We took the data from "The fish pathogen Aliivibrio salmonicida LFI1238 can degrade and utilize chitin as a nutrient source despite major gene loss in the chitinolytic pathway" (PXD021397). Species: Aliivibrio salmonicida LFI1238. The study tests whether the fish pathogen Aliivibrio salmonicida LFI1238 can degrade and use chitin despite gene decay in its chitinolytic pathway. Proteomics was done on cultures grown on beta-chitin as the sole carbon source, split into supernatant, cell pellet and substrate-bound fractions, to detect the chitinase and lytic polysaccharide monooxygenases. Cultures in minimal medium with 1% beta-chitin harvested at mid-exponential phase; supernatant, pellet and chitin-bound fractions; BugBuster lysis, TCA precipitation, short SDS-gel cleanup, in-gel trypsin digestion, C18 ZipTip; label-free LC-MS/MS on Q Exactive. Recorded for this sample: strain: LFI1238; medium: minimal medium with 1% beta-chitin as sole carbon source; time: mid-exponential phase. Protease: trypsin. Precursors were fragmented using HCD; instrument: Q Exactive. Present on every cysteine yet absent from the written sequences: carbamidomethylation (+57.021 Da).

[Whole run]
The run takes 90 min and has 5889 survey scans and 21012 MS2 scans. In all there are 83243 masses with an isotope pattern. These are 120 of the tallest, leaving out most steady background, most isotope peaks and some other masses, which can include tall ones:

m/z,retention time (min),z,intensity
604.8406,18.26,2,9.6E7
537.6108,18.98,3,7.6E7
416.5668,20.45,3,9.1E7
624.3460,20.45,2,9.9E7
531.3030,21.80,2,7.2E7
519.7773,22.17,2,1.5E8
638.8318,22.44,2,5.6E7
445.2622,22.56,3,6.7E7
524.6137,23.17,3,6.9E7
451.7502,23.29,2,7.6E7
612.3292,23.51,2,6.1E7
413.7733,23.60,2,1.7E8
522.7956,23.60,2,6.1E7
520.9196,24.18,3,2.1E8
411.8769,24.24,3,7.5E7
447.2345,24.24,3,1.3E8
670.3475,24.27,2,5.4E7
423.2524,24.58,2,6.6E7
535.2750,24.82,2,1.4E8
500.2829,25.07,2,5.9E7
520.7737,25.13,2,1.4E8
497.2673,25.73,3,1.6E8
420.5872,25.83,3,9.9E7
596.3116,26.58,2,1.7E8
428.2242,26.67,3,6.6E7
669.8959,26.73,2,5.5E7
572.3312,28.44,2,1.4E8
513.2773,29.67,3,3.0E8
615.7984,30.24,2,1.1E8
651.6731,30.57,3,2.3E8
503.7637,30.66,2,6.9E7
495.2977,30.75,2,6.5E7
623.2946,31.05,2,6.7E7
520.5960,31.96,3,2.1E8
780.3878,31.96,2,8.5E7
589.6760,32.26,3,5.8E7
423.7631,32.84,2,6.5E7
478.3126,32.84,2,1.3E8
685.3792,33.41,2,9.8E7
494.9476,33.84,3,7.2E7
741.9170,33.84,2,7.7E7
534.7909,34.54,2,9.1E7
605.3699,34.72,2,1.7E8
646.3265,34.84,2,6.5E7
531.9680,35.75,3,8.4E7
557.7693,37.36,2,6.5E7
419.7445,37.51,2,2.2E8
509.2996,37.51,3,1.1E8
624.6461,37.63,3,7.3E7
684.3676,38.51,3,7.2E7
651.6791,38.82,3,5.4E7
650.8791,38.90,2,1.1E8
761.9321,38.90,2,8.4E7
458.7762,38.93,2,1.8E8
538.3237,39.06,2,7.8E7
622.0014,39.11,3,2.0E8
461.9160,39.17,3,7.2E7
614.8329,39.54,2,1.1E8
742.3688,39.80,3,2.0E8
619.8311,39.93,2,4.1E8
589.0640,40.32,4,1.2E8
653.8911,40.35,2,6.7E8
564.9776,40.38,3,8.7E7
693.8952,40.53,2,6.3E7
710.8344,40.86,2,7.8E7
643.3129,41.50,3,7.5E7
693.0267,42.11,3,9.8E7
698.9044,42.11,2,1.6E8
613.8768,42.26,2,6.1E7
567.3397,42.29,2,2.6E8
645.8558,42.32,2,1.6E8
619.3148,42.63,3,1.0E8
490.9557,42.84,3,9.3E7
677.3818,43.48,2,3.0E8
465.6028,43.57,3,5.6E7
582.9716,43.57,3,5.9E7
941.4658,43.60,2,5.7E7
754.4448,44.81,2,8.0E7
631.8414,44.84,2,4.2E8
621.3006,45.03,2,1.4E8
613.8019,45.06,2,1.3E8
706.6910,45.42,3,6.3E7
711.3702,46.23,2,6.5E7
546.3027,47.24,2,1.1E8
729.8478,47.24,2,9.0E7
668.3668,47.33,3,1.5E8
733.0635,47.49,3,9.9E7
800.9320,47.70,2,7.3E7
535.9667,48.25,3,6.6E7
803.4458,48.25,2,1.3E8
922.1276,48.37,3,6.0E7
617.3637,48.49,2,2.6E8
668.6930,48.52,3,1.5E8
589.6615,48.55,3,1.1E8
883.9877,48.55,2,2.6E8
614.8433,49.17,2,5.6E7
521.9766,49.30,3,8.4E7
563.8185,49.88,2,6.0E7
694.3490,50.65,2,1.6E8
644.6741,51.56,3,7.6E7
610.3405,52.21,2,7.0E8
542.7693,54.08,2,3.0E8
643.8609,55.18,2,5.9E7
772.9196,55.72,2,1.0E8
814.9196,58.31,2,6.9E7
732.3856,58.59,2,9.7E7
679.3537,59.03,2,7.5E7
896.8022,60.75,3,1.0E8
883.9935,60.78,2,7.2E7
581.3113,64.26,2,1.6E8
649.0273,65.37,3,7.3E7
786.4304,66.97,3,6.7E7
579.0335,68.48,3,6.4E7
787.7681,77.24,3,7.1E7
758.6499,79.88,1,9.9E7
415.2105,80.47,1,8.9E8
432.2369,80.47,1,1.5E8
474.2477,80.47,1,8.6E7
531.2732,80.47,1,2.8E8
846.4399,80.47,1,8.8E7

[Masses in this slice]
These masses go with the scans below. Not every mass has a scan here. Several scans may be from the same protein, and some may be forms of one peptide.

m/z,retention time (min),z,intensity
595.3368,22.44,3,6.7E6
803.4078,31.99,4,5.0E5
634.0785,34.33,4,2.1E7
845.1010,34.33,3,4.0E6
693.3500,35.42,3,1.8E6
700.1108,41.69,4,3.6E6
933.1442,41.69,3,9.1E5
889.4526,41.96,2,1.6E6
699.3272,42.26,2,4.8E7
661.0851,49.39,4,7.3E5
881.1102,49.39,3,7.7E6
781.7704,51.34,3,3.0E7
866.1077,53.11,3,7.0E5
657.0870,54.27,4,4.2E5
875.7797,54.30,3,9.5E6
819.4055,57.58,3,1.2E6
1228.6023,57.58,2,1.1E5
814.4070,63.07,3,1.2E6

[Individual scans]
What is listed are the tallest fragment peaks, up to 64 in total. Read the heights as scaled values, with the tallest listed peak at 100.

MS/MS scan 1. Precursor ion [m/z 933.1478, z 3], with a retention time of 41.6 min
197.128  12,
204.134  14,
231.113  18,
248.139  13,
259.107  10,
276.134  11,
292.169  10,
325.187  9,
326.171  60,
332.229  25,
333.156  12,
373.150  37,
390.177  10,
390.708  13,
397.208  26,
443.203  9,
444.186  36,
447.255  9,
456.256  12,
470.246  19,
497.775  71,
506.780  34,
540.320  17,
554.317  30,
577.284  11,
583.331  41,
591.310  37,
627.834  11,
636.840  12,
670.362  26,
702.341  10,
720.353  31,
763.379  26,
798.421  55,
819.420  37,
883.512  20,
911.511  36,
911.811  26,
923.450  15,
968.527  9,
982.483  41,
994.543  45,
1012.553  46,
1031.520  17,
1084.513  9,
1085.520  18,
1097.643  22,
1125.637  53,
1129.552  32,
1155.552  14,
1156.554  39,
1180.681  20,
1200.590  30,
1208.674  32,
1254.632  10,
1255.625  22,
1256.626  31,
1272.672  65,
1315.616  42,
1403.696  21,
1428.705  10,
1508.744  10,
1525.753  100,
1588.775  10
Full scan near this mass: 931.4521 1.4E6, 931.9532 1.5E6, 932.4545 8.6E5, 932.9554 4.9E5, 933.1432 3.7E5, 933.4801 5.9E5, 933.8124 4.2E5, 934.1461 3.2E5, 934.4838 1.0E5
Peaks accounted for: 204.134 [y2 +GK] | 332.229 [y3 +K] | 447.255 [y4 +D] | 591.310 [y6 +GS] | 720.353 [y7 +E] | 819.420 [y8 +V] | 982.483 [y9 +Y] | 1129.552 [y10 +F] | 1200.590 [y11 +A] | 1315.616 [y12 +D] | 1428.705 [y13 +L] | 1525.753 [y14 +P] | 763.379 [y14^2] | 470.246 [b4] | 583.331 [b5 +L] | 292.169 [b5^2] | 670.362 [b6 +S] | 798.421 [b7 +Q] | 911.511 [b8 +L] | 456.256 [b8^2] | 1012.553 [b9 +T] | 506.780 [b9^2] | 1125.637 [b10 +L] | 1272.672 [b11 +M[Oxidation]] | 636.840 [b11^2] | 702.341 [y7-H2O] | 390.708 [b7-H2O^2] | 994.543 [b9-H2O] | 497.775 [b9-H2O^2] | 554.317 [b10-H2O^2] | 1208.674 [b11-CH4SO] | 627.834 [b11-H2O^2] | 883.512 [a8] | 1097.643 [a10] | 911.811 [precursor-CH4SO^3] | 326.171 [int PLD] | 397.208 [int PLDA]
Possible sequences:
* RANQLSQLTLM[Oxidation]PLDAFYVEGSDKGK [99%]
From: Cytochrome c (VSAL_II0462, B6ER86)

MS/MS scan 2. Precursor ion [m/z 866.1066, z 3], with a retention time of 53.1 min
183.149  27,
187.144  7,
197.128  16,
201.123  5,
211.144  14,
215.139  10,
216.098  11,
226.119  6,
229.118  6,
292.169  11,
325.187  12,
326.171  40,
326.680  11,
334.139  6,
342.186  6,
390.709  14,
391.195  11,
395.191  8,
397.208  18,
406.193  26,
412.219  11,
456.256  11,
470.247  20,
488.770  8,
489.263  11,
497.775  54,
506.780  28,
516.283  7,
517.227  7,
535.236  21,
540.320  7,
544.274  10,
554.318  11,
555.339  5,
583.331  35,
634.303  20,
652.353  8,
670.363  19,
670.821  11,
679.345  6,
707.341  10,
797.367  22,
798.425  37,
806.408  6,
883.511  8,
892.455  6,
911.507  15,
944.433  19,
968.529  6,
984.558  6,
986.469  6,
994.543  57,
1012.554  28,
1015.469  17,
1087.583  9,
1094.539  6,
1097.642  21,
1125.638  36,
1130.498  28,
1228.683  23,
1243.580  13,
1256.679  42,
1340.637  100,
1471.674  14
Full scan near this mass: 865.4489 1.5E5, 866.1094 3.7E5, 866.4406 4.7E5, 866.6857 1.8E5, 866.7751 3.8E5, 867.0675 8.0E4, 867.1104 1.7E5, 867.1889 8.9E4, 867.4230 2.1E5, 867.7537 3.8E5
Compared with scan 1, this peptide measures about 201.12 Da lighter. Shared peaks include scan 1's b5^2, b6, b7, b8, b8^2, b9, b9^2 and b10.
Peaks accounted for: 406.193 [y4] | 535.236 [y5 +E] | 634.303 [y6 +V] | 797.367 [y7 +Y] | 944.433 [y8 +F] | 1015.469 [y9 +A] | 1130.498 [y10 +D] | 1243.580 [y11 +L] | 1340.637 [y12 +P] | 670.821 [y12^2] | 1471.674 [y13 +M] | 342.186 [b3 +RAN] | 470.247 [b4 +Q] | 583.331 [b5 +L] | 292.169 [b5^2] | 670.363 [b6 +S] | 798.425 [b7 +Q] | 911.507 [b8 +L] | 456.256 [b8^2] | 1012.554 [b9 +T] | 506.780 [b9^2] | 1125.638 [b10 +L] | 1256.679 [b11 +M] | 517.227 [y5-H2O] | 652.353 [b6-H2O] | 326.680 [b6-H2O^2] | 390.709 [b7-H2O^2] | 994.543 [b9-H2O] | 497.775 [b9-H2O^2] | 554.318 [b10-H2O^2] | 555.339 [a5] | 883.511 [a8] | 984.558 [a9] | 1097.642 [a10] | 1228.683 [a11] | 183.149 [int PL-CO] | 187.144 [int LT-CO] | 197.128 [int LT-H2O] | 201.123 [int LS] | 211.144 [int PL] | 215.139 [int LT] | 216.098 [int SQ] | 229.118 [int LD] | 326.171 [int PLD] | 334.139 [int DAF] | 397.208 [int PLDA] | 544.274 [int PLDAF] | 707.341 [int PLDAFY]
Possible sequences:
* RANQLSQLTLMPLDAFYVEGSDK [99%]
From: Cytochrome c (VSAL_II0462, B6ER86)

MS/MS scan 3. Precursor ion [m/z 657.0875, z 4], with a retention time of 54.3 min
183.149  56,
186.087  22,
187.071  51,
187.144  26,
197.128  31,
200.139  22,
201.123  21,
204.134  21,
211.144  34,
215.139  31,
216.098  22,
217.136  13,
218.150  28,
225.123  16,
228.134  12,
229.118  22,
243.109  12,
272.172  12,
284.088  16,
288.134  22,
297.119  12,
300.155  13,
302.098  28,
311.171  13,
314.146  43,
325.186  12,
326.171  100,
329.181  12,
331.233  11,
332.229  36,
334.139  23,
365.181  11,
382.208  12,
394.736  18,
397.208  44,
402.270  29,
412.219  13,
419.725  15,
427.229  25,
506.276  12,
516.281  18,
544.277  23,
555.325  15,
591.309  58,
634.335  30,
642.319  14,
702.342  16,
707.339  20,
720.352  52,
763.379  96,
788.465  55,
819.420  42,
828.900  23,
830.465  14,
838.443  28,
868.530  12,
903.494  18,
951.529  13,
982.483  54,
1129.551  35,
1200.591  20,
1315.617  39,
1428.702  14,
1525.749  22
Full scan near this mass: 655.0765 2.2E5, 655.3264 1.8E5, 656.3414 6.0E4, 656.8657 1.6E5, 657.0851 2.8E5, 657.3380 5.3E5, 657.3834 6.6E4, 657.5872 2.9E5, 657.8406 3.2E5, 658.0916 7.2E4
Against scan 1, the neutral mass is about 172.10 Da lighter. Shared peaks include scan 1's y8, y9, y10, y11, y12, y13, y14 and y14^2.
Peaks accounted for: 204.134 [y2 +GK] | 332.229 [y3 +K] | 591.309 [y6 +GSD] | 720.352 [y7 +E] | 819.420 [y8 +V] | 982.483 [y9 +Y] | 1129.551 [y10 +F] | 1200.591 [y11 +A] | 1315.617 [y12 +D] | 1428.702 [y13 +L] | 1525.749 [y14 +P] | 763.379 [y14^2] | 828.900 [y15^2 +M] | 186.087 [b2 +AN] | 314.146 [b3 +Q] | 427.229 [b4 +L] | 642.319 [b6 +SQ] | 516.281 [y5-H2O] | 702.342 [y7-H2O] | 297.119 [b3-NH3] | 838.443 [b8-H2O] | 951.529 [b9-H2O] | 183.149 [int PL-CO] | 187.071 [int DA] | 187.144 [int LT-CO] | 197.128 [int LT-H2O] | 201.123 [int LS] | 211.144 [int PL] | 215.139 [int LT] | 216.098 [int SQ] | 229.118 [int LD] | 243.109 [int NQ] | 300.155 [int LDA] | 311.171 [int QLS-H2O] | 326.171 [int PLD] | 329.181 [int QLS] | 334.139 [int DAF] | 397.208 [int PLDA] | 544.277 [int PLDAF] | 707.339 [int PLDAFY]
Possible sequences:
* ANQLSQLTLMPLDAFYVEGSDKGK [99%]
From: Cytochrome c (VSAL_II0462, B6ER86)

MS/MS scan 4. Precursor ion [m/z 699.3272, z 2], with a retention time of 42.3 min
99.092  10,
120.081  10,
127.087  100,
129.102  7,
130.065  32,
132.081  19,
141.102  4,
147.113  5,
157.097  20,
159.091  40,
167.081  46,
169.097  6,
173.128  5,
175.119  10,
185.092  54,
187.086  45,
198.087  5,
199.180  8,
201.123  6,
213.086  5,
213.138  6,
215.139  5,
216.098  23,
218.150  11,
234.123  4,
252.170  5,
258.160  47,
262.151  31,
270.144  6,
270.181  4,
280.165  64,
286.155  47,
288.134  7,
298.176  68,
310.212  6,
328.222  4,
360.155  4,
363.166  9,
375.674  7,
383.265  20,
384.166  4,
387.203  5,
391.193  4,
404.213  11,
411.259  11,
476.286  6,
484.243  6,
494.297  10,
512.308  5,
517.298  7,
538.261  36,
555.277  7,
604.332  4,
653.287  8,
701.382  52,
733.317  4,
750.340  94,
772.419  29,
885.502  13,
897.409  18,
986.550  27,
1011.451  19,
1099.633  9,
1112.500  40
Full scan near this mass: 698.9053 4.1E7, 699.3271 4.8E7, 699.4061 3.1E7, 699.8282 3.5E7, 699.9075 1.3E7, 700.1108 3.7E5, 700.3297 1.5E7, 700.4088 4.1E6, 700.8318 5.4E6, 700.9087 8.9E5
Peaks accounted for: 175.119 [y1 +R] | 262.151 [y2 +S] | 391.193 [y3 +E] | 538.261 [y4 +F] | 653.287 [y5 +D] | 750.340 [y6 +P] | 375.674 [y6^2] | 897.409 [y7 +F] | 1011.451 [y8 +N] | 1112.500 [y9 +T] | 286.155 [b2 +VW] | 387.203 [b3 +T] | 733.317 [y6-NH3] | 258.160 [a2] | 360.155 [int FPD] | 363.166 [int TNF] | 120.081 [imm. F] | 159.091 [imm. W]
Possible sequences:
* VWTNFPDFESR [99%]
From: Cytochrome c (VSAL_II0462, B6ER86)

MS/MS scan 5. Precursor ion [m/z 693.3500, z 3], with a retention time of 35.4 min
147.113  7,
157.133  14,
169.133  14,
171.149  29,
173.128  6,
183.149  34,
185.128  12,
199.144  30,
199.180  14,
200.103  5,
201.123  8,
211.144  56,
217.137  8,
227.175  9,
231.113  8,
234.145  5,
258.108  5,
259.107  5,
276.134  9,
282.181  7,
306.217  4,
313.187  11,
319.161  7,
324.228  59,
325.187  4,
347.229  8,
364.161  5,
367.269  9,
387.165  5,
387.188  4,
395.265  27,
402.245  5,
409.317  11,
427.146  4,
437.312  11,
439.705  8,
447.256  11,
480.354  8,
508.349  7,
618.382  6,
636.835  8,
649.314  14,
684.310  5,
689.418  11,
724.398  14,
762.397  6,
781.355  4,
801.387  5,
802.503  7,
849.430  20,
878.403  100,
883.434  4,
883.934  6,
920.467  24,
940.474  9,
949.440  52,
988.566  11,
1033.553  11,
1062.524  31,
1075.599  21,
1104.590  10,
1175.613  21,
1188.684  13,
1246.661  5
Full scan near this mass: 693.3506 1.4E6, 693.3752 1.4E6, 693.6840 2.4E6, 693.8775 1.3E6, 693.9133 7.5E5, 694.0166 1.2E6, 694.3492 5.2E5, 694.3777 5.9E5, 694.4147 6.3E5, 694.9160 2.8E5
Peaks accounted for: 147.113 [y1 +K] | 319.161 [y3 +GD] | 447.256 [y4 +K] | 649.314 [y6 +SD] | 762.397 [y7 +I] | 849.430 [y8 +S] | 920.467 [y9 +A] | 1033.553 [y10 +L] | 1104.590 [y11 +A] | 1246.661 [y13 +AA] | 883.434 [y17^2] | 185.128 [b2 +LA] | 313.187 [b3 +Q] | 801.387 [y16-NH3^2] | 157.133 [a2] | 883.934 [y17^2 iso1]
Possible sequences:
* LAQFQEDAAALASISDKGDK [99%]
From: Cytochrome c (VSAL_II0462, B6ER86)
Probable second peptide in the scan: VVLSGEIATAVTVK/2 at m/z 693.91, with 199.144 [b2] | 347.229 [y3] | 618.382 [y6] | 689.418 [y7] | 802.503 [y8] | 988.566 [y10] | 1075.599 [y11] | 1188.684 [y12]

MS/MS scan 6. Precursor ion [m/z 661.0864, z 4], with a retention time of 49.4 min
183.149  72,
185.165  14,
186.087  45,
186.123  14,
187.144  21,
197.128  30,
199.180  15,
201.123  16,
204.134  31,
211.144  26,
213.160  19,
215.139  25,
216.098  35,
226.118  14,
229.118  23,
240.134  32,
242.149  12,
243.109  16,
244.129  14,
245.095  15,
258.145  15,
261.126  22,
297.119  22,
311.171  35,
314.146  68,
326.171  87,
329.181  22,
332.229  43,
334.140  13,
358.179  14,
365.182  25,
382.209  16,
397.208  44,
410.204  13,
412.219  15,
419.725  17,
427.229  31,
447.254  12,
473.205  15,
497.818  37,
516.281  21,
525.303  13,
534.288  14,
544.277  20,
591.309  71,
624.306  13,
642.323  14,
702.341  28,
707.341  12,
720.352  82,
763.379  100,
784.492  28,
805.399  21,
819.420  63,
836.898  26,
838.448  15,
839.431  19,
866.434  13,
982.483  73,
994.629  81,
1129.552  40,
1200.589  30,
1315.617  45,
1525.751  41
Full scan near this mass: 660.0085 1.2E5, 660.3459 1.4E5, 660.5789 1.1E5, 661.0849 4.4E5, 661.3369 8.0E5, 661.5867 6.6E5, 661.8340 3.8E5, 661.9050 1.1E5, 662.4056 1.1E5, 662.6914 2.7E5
Relative to scan 3, the neutral mass is about 16.00 Da heavier. The peaks in common include scan 3's y7, y8, y9, y10, y11, y12, y14 and y14^2. Moved by the same mass, divided by the ion's charge: scan 3's y15^2 to 836.898.
Peaks accounted for: 204.134 [y2 +GK] | 332.229 [y3 +K] | 447.254 [y4 +D] | 534.288 [y5 +S] | 591.309 [y6 +G] | 720.352 [y7 +E] | 819.420 [y8 +V] | 982.483 [y9 +Y] | 1129.552 [y10 +F] | 1200.589 [y11 +A] | 1315.617 [y12 +D] | 1525.751 [y14 +PL] | 763.379 [y14^2] | 836.898 [y15^2 +M[Oxidation]] | 186.087 [b2 +AN] | 314.146 [b3 +Q] | 427.229 [b4 +L] | 642.323 [b6 +SQ] | 186.123 [y2-H2O] | 516.281 [y5-H2O] | 702.341 [y7-H2O] | 297.119 [b3-NH3] | 410.204 [b4-NH3] | 624.306 [b6-H2O] | 838.448 [b8-H2O] | 839.431 [b8-NH3] | 183.149 [int PL-CO] | 187.144 [int LT-CO] | 197.128 [int LT-H2O] | 201.123 [int LS] | 211.144 [int PL] | 215.139 [int LT] | 216.098 [int SQ] | 229.118 [int LD] | 242.149 [int QL] | 243.109 [int NQ] | 244.129 [int DK] | 245.095 [int M[Oxidation]P] | 261.126 [int LM[Oxidation]] | 311.171 [int QLS-H2O] | 326.171 [int PLD] | 329.181 [int QLS] | 334.140 [int DAF] | 358.179 [int LM[Oxidation]P] | 397.208 [int PLDA] | 473.205 [int M[Oxidation]PLD] | 544.277 [int PLDAF] | 707.341 [int PLDAFY]
Possible sequences:
* ANQLSQLTLM[Oxidation]PLDAFYVEGSDKGK [99%]
From: Cytochrome c (VSAL_II0462, B6ER86)

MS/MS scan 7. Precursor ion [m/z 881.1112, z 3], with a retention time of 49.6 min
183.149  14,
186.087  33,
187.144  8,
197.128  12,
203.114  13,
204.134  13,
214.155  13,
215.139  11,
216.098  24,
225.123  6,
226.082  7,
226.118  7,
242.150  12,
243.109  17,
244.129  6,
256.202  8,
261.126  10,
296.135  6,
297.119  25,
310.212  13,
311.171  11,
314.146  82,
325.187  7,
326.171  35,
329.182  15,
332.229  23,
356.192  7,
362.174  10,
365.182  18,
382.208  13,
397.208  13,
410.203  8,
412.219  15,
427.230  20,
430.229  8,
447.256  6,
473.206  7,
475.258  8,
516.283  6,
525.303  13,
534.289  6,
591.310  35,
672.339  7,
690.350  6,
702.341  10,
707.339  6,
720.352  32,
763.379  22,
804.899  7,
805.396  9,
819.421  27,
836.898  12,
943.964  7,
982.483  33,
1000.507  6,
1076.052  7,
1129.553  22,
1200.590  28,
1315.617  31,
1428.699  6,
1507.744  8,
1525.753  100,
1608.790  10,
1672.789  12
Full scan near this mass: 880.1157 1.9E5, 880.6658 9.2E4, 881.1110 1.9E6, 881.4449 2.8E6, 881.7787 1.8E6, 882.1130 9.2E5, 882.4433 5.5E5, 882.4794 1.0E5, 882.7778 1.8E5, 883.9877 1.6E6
The same neutral mass as scan 6, in a different charge state and at about the same time. Shared peaks include scan 6's y8, y9, y10, y11, y12, y14, y14^2 and y15^2.
Peaks accounted for: 204.134 [y2 +GK] | 332.229 [y3 +K] | 447.256 [y4 +D] | 534.289 [y5 +S] | 591.310 [y6 +G] | 720.352 [y7 +E] | 819.421 [y8 +V] | 982.483 [y9 +Y] | 1129.553 [y10 +F] | 1200.590 [y11 +A] | 1315.617 [y12 +D] | 1428.699 [y13 +L] | 1525.753 [y14 +P] | 763.379 [y14^2] | 1672.789 [y15 +M[Oxidation]] | 836.898 [y15^2] | 943.964 [y17^2 +TL] | 1000.507 [y18^2 +L] | 186.087 [b2 +AN] | 314.146 [b3 +Q] | 427.230 [b4 +L] | 430.229 [y4-NH3] | 516.283 [y5-H2O] | 702.341 [y7-H2O] | 1507.744 [y14-H2O] | 1608.790 [y15-CH4SO] | 804.899 [y15-CH4SO^2] | 296.135 [b3-H2O] | 297.119 [b3-NH3] | 410.203 [b4-NH3] | 187.144 [int LT-CO] | 197.128 [int LT-H2O] | 214.155 [int QL-CO] | 215.139 [int LT] | 216.098 [int SQ] | 242.150 [int QL] | 243.109 [int NQ] | 244.129 [int DK] | 261.126 [int LM[Oxidation]] | 311.171 [int QLS-H2O] | 326.171 [int PLD] | 329.182 [int QLS] | 356.192 [int NQL] | 362.174 [int TLM[Oxidation]] | 397.208 [int PLDA] | 473.206 [int M[Oxidation]PLD] | 475.258 [int LTLM[Oxidation]] | 707.339 [int PLDAFY] | 805.396 [y15-CH4SO^2 iso1]
Possible sequences:
* ANQLSQLTLM[Oxidation]PLDAFYVEGSDKGK [99%]
From: Cytochrome c (VSAL_II0462, B6ER86)

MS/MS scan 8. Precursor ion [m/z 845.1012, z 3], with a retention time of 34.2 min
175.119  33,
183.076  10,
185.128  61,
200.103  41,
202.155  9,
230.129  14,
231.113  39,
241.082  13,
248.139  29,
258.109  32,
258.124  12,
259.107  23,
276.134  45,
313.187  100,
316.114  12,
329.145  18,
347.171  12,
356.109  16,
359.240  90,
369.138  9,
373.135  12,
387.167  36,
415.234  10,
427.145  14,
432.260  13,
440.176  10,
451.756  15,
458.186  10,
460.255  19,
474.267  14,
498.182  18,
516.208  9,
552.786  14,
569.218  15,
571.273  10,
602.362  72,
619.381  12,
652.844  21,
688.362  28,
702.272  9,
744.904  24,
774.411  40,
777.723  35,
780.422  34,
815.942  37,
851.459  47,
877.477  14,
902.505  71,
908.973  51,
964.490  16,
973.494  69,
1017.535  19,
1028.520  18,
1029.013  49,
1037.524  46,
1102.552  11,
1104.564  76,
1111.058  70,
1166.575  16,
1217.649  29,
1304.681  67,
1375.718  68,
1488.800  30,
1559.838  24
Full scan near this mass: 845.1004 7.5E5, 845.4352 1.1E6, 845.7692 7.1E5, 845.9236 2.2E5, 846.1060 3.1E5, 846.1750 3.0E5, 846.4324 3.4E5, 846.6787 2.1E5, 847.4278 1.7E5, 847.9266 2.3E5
Relative to scan 5, the neutral mass is about 455.25 Da heavier. Shared peaks include scan 5's b2 and b3. Shifted by that mass: that scan's y1 to 602.362 (y5 here), y3 to 774.411 (y7 here), y4 to 902.505 (y8 here), y6 to 1104.564 (y10 here), y7 to 1217.649 (y11 here).
Peaks accounted for: 175.119 [y1 +R] | 359.240 [y3 +AI] | 474.267 [y4 +D] | 602.362 [y5 +K] | 774.411 [y7 +GD] | 902.505 [y8 +K] | 451.756 [y8^2] | 1017.535 [y9 +D] | 1104.564 [y10 +S] | 552.786 [y10^2] | 1217.649 [y11 +I] | 1304.681 [y12 +S] | 652.844 [y12^2] | 1375.718 [y13 +A] | 688.362 [y13^2] | 1488.800 [y14 +L] | 744.904 [y14^2] | 1559.838 [y15 +A] | 780.422 [y15^2] | 815.942 [y16^2 +A] | 851.459 [y17^2 +A] | 973.494 [y19^2 +ED] | 1037.524 [y20^2 +Q] | 1111.058 [y21^2 +F] | 185.128 [b2 +LA] | 313.187 [b3 +Q] | 460.255 [b4 +F] | 964.490 [y19-H2O^2] | 1028.520 [y20-H2O^2] | 1029.013 [y20-NH3^2] | 1102.552 [y21-NH3^2] | 1166.575 [y22-NH3^2] | 432.260 [a4] | 200.103 [int AQ] | 248.139 [int QF-CO] | 258.109 [int QE] | 276.134 [int QF] | 316.114 [int EDA] | 329.145 [int DAAA] | 347.171 [int AQF] | 373.135 [int QED]
Possible sequences:
* LAQFQEDAAALASISDKGDKDAIR [99%]
From: Cytochrome c (VSAL_II0462, B6ER86)

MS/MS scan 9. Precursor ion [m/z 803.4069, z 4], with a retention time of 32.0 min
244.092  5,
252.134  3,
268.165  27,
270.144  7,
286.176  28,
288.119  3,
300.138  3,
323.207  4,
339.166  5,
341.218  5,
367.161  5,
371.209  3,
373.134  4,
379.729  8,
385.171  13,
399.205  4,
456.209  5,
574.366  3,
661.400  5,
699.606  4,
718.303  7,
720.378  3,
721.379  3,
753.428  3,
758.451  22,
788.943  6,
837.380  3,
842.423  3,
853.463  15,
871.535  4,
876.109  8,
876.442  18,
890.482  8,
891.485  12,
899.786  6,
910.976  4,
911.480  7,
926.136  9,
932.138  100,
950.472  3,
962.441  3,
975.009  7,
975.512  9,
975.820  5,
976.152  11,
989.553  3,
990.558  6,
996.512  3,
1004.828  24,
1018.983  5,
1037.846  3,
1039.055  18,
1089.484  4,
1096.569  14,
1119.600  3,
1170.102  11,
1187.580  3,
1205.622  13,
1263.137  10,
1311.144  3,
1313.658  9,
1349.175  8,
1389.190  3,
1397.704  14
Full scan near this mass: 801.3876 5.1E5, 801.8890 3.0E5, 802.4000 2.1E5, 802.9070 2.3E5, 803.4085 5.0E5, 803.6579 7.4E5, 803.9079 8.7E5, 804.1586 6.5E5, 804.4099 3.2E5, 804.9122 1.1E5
Peaks accounted for: -
Possible sequences: unidentified

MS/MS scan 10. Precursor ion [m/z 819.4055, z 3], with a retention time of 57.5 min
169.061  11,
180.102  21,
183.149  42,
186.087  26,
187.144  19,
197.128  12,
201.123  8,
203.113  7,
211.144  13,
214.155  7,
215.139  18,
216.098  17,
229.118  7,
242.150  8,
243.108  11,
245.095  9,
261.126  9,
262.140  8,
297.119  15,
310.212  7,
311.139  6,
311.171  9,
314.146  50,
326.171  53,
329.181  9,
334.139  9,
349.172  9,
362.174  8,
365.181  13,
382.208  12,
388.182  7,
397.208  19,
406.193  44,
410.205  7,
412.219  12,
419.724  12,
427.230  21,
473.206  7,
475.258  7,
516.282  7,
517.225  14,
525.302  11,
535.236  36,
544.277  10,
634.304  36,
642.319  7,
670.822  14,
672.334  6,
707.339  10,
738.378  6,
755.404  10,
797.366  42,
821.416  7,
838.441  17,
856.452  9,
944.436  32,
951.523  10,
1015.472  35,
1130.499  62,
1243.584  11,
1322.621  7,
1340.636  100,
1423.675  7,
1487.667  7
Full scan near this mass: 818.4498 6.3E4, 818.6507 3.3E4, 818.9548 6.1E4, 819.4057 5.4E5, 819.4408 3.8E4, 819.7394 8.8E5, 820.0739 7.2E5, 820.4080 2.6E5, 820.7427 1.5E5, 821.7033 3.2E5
Relative to scan 7, this peptide measures about 185.12 Da lighter. The peaks in common include scan 7's b2, b3 and b4. Shifted by that mass: that scan's y4 to 262.140 (y2 here), y5 to 349.172 (y3 here), y6 to 406.193 (y4 here), y7 to 535.236 (y5 here), y8 to 634.304 (y6 here).
Peaks accounted for: 262.140 [y2 +DK] | 349.172 [y3 +S] | 406.193 [y4 +G] | 535.236 [y5 +E] | 634.304 [y6 +V] | 797.366 [y7 +Y] | 944.436 [y8 +F] | 1015.472 [y9 +A] | 1130.499 [y10 +D] | 1243.584 [y11 +L] | 1340.636 [y12 +P] | 670.822 [y12^2] | 1487.667 [y13 +M[Oxidation]] | 186.087 [b2 +AN] | 314.146 [b3 +Q] | 427.230 [b4 +L] | 642.319 [b6 +SQ] | 755.404 [b7 +L] | 856.452 [b8 +T] | 388.182 [y4-H2O] | 517.225 [y5-H2O] | 1322.621 [y12-H2O] | 1423.675 [y13-CH4SO] | 169.061 [b2-NH3] | 297.119 [b3-NH3] | 410.205 [b4-NH3] | 738.378 [b7-NH3] | 838.441 [b8-H2O] | 951.523 [b9-H2O] | 183.149 [int PL-CO] | 187.144 [int LT-CO] | 197.128 [int LT-H2O] | 201.123 [int LS] | 211.144 [int PL] | 214.155 [int QL-CO] | 215.139 [int LT] | 216.098 [int SQ] | 229.118 [int LD] | 242.150 [int QL] | 243.108 [int NQ] | 245.095 [int M[Oxidation]P] | 261.126 [int LM[Oxidation]] | 311.139 [int FY] | 311.171 [int QLS-H2O] | 326.171 [int PLD] | 329.181 [int QLS] | 334.139 [int DAF] | 362.174 [int TLM[Oxidation]] | 397.208 [int PLDA] | 473.206 [int M[Oxidation]PLD] | 475.258 [int LTLM[Oxidation]] | 544.277 [int PLDAF] | 707.339 [int PLDAFY]
Possible sequences:
* ANQLSQLTLM[Oxidation]PLDAFYVEGSDK [99%]
From: Cytochrome c (VSAL_II0462, B6ER86)

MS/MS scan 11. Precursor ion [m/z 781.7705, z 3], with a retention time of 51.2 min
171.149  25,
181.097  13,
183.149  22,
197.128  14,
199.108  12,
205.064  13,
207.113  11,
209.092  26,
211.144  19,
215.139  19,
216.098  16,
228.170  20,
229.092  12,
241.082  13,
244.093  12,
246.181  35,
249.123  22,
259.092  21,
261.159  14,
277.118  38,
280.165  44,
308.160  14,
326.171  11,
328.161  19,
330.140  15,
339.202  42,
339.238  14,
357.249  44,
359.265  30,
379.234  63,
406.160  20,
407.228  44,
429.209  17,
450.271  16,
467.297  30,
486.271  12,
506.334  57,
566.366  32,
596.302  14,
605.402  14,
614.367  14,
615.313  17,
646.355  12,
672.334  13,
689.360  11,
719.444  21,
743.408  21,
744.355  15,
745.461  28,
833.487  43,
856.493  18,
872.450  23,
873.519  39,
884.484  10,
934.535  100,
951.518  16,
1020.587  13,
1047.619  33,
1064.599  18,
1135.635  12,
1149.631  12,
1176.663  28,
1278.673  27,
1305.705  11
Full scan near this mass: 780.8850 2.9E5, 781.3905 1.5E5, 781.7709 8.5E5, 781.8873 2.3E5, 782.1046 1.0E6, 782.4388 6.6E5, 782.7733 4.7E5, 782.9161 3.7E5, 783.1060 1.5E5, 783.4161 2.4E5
Peaks accounted for: -
Possible sequences: none found

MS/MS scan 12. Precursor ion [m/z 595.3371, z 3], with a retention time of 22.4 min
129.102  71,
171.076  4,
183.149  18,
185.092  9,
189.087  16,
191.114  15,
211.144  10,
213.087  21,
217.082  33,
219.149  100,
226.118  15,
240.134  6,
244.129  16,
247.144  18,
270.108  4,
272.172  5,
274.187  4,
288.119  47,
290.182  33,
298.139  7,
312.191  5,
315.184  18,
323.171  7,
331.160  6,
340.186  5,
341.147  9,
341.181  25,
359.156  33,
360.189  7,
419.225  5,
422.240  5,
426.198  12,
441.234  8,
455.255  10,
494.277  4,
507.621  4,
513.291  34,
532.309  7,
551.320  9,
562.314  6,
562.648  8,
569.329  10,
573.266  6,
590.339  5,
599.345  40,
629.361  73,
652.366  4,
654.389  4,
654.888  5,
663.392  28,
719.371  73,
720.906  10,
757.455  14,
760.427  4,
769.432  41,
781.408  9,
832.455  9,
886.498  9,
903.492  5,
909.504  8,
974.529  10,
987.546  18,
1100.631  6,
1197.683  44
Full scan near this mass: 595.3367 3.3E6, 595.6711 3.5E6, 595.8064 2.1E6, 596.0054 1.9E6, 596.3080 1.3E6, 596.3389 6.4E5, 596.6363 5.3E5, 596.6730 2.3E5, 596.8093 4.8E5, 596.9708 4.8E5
Peaks accounted for: -
Possible sequences: no reliable match
Several fragments fit a peptide of similar m/z: SEAAIPAEQFK/2 at m/z 595.81, with 217.082 [b2] | 288.119 [b3] | 359.156 [b4] | 422.240 [y3] | 719.371 [y6] | 832.455 [y7] | 903.492 [y8] | 974.529 [y9]

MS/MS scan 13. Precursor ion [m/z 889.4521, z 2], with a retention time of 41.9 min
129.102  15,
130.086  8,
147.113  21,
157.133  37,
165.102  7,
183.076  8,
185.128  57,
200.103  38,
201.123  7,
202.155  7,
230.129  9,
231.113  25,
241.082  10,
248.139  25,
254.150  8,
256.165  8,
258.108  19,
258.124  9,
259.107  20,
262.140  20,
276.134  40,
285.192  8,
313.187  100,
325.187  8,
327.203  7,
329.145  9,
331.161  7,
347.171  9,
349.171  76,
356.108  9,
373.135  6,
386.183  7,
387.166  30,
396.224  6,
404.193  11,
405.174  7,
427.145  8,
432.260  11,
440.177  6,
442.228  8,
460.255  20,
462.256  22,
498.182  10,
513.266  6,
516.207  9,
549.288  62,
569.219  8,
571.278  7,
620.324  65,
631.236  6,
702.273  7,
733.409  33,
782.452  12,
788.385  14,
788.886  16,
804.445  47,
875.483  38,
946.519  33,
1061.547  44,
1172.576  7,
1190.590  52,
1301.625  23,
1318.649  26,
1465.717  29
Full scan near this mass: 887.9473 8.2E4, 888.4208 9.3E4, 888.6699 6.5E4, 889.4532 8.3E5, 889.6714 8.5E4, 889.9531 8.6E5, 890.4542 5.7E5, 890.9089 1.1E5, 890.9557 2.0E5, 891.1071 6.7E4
Against scan 5, this peptide measures about 300.14 Da lighter. Recurring here: that scan's b2, b3 and y1. Moved by the same mass: scan 5's y6 to 349.171 (y3 here), y7 to 462.256 (y4 here), y8 to 549.288 (y5 here), y9 to 620.324 (y6 here), y10 to 733.409 (y7 here).
Peaks accounted for: 147.113 [y1 +K] | 262.140 [y2 +D] | 349.171 [y3 +S] | 462.256 [y4 +I] | 549.288 [y5 +S] | 620.324 [y6 +A] | 733.409 [y7 +L] | 804.445 [y8 +A] | 875.483 [y9 +A] | 946.519 [y10 +A] | 1061.547 [y11 +D] | 1190.590 [y12 +E] | 1318.649 [y13 +Q] | 1465.717 [y14 +F] | 185.128 [b2 +LA] | 313.187 [b3 +Q] | 460.255 [b4 +F] | 129.102 [y1-H2O] | 130.086 [y1-NH3] | 331.161 [y3-H2O] | 1172.576 [y12-H2O] | 1301.625 [y13-NH3] | 788.385 [y15-H2O^2] | 157.133 [a2] | 285.192 [a3] | 432.260 [a4] | 200.103 [int AQ] | 201.123 [int SI] | 248.139 [int QF-CO] | 256.165 [int AAL] | 258.108 [int QE] | 276.134 [int QF] | 327.203 [int AAAL] | 329.145 [int DAAA] | 347.171 [int AQF] | 373.135 [int QED] | 387.166 [int FQE-H2O] | 404.193 [int QFQ] | 405.174 [int FQE] | 788.886 [y15-H2O^2 iso1]
Possible sequences:
* LAQFQEDAAALASISDK [99%]
From: Cytochrome c (VSAL_II0462, B6ER86)

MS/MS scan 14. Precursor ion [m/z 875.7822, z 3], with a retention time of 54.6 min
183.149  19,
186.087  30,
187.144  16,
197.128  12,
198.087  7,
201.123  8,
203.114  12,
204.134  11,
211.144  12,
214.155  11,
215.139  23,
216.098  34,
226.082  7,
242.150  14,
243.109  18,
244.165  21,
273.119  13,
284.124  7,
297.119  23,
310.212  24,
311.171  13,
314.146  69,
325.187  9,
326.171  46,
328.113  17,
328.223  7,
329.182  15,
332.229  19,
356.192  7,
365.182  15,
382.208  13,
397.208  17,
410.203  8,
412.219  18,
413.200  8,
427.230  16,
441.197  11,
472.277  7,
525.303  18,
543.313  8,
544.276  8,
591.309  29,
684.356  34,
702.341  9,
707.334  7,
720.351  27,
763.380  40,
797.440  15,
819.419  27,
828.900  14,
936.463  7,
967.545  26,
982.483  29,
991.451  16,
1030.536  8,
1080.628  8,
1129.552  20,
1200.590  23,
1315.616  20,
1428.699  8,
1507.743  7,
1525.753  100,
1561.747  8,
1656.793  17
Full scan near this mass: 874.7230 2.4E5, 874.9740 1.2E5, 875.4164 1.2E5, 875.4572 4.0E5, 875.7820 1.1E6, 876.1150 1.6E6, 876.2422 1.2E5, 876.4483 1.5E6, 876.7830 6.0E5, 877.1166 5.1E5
Same neutral mass as scan 3, at another charge and at about the same time. Shared peaks include scan 3's y9, y10, y11, y12, y13, y14, y14^2 and y15^2.
Peaks accounted for: 204.134 [y2 +GK] | 332.229 [y3 +K] | 591.309 [y6 +GSD] | 720.351 [y7 +E] | 819.419 [y8 +V] | 982.483 [y9 +Y] | 1129.552 [y10 +F] | 1200.590 [y11 +A] | 1315.616 [y12 +D] | 1428.699 [y13 +L] | 1525.753 [y14 +P] | 763.380 [y14^2] | 1656.793 [y15 +M] | 828.900 [y15^2] | 186.087 [b2 +AN] | 314.146 [b3 +Q] | 427.230 [b4 +L] | 702.341 [y7-H2O] | 1507.743 [y14-H2O] | 297.119 [b3-NH3] | 410.203 [b4-NH3] | 183.149 [int PL-CO] | 187.144 [int LT-CO] | 197.128 [int LT-H2O] | 198.087 [int SQ-H2O] | 201.123 [int LS] | 211.144 [int PL] | 214.155 [int QL-CO] | 215.139 [int LT] | 216.098 [int SQ] | 242.150 [int QL] | 243.109 [int NQ] | 310.212 [int LTL-H2O] | 311.171 [int QLS-H2O] | 326.171 [int PLD] | 328.223 [int LTL] | 329.182 [int QLS] | 356.192 [int NQL] | 397.208 [int PLDA] | 544.276 [int PLDAF]
Possible sequences:
* ANQLSQLTLMPLDAFYVEGSDKGK [99%]
From: Cytochrome c (VSAL_II0462, B6ER86)

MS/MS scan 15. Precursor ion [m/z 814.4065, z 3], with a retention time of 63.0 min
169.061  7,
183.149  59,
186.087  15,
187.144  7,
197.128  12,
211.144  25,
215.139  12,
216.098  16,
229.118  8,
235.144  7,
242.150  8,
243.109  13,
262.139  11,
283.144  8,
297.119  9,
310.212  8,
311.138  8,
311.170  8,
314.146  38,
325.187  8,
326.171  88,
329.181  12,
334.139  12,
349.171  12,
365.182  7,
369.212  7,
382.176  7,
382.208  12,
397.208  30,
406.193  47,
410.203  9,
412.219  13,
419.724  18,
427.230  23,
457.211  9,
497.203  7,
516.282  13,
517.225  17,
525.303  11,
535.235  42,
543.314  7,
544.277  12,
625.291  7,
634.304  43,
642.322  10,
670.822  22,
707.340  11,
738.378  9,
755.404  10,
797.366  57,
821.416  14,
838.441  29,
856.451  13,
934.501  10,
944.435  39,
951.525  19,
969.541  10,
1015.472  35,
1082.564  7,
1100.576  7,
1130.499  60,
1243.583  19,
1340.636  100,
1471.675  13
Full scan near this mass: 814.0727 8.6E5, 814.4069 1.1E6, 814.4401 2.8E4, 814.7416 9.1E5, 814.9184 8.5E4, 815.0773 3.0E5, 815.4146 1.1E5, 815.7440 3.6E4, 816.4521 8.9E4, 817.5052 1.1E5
Peaks accounted for: 262.139 [y2 +DK] | 349.171 [y3 +S] | 406.193 [y4 +G] | 535.235 [y5 +E] | 634.304 [y6 +V] | 797.366 [y7 +Y] | 944.435 [y8 +F] | 1015.472 [y9 +A] | 1130.499 [y10 +D] | 1243.583 [y11 +L] | 1340.636 [y12 +P] | 670.822 [y12^2] | 1471.675 [y13 +M] | 186.087 [b2 +AN] | 314.146 [b3 +Q] | 427.230 [b4 +L] | 642.322 [b6 +SQ] | 755.404 [b7 +L] | 856.451 [b8 +T] | 969.541 [b9 +L] | 1100.576 [b10 +M] | 517.225 [y5-H2O] | 169.061 [b2-NH3] | 297.119 [b3-NH3] | 410.203 [b4-NH3] | 625.291 [b6-NH3] | 738.378 [b7-NH3] | 838.441 [b8-H2O] | 951.525 [b9-H2O] | 1082.564 [b10-H2O] | 183.149 [int PL-CO] | 187.144 [int LT-CO] | 197.128 [int LT-H2O] | 211.144 [int PL] | 215.139 [int LT] | 216.098 [int SQ] | 229.118 [int LD] | 242.150 [int QL] | 243.109 [int NQ] | 283.144 [int FY-CO] | 311.138 [int FY] | 311.170 [int QLS-H2O] | 326.171 [int PLD] | 329.181 [int QLS] | 334.139 [int DAF] | 382.176 [int AFY] | 397.208 [int PLDA] | 457.211 [int MPLD] | 497.203 [int DAFY] | 544.277 [int PLDAF] | 707.340 [int PLDAFY]
Possible sequences:
* ANQLSQLTLMPLDAFYVEGSDK with an M+1 precursor [99%]
From: Cytochrome c (VSAL_II0462, B6ER86)

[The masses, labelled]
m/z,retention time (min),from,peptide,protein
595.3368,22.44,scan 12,unknown,-
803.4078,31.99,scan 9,unknown,-
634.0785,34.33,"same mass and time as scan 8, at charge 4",LAQFQEDAAALASISDKGDKDAIR,Cytochrome c (B6ER86)
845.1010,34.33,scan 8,LAQFQEDAAALASISDKGDKDAIR,Cytochrome c (B6ER86)
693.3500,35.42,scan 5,LAQFQEDAAALASISDKGDK,Cytochrome c (B6ER86)
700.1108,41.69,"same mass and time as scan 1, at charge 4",RANQLSQLTLM[Oxidation]PLDAFYVEGSDKGK,Cytochrome c (B6ER86)
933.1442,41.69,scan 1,RANQLSQLTLM[Oxidation]PLDAFYVEGSDKGK,Cytochrome c (B6ER86)
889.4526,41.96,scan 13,LAQFQEDAAALASISDK,Cytochrome c (B6ER86)
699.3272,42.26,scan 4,VWTNFPDFESR,Cytochrome c (B6ER86)
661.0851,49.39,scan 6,ANQLSQLTLM[Oxidation]PLDAFYVEGSDKGK,Cytochrome c (B6ER86)
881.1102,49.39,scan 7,ANQLSQLTLM[Oxidation]PLDAFYVEGSDKGK,Cytochrome c (B6ER86)
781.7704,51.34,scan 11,unknown,-
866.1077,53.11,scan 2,RANQLSQLTLMPLDAFYVEGSDK,Cytochrome c (B6ER86)
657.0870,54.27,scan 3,ANQLSQLTLMPLDAFYVEGSDKGK,Cytochrome c (B6ER86)
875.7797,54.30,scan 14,ANQLSQLTLMPLDAFYVEGSDKGK,Cytochrome c (B6ER86)
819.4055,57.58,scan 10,ANQLSQLTLM[Oxidation]PLDAFYVEGSDK,Cytochrome c (B6ER86)
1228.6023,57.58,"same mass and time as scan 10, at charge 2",ANQLSQLTLM[Oxidation]PLDAFYVEGSDK,Cytochrome c (B6ER86)
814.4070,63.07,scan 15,ANQLSQLTLMPLDAFYVEGSDK with an M+1 precursor,Cytochrome c (B6ER86)

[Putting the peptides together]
- Scans 1, 2, 3, 4, 5, 6, 7, 8, 10, 13, 14 and 15: 8 peptides of Cytochrome c (VSAL_II0462, B6ER86). These scans cover residues 70-94 and 101-135 of its 155 residues.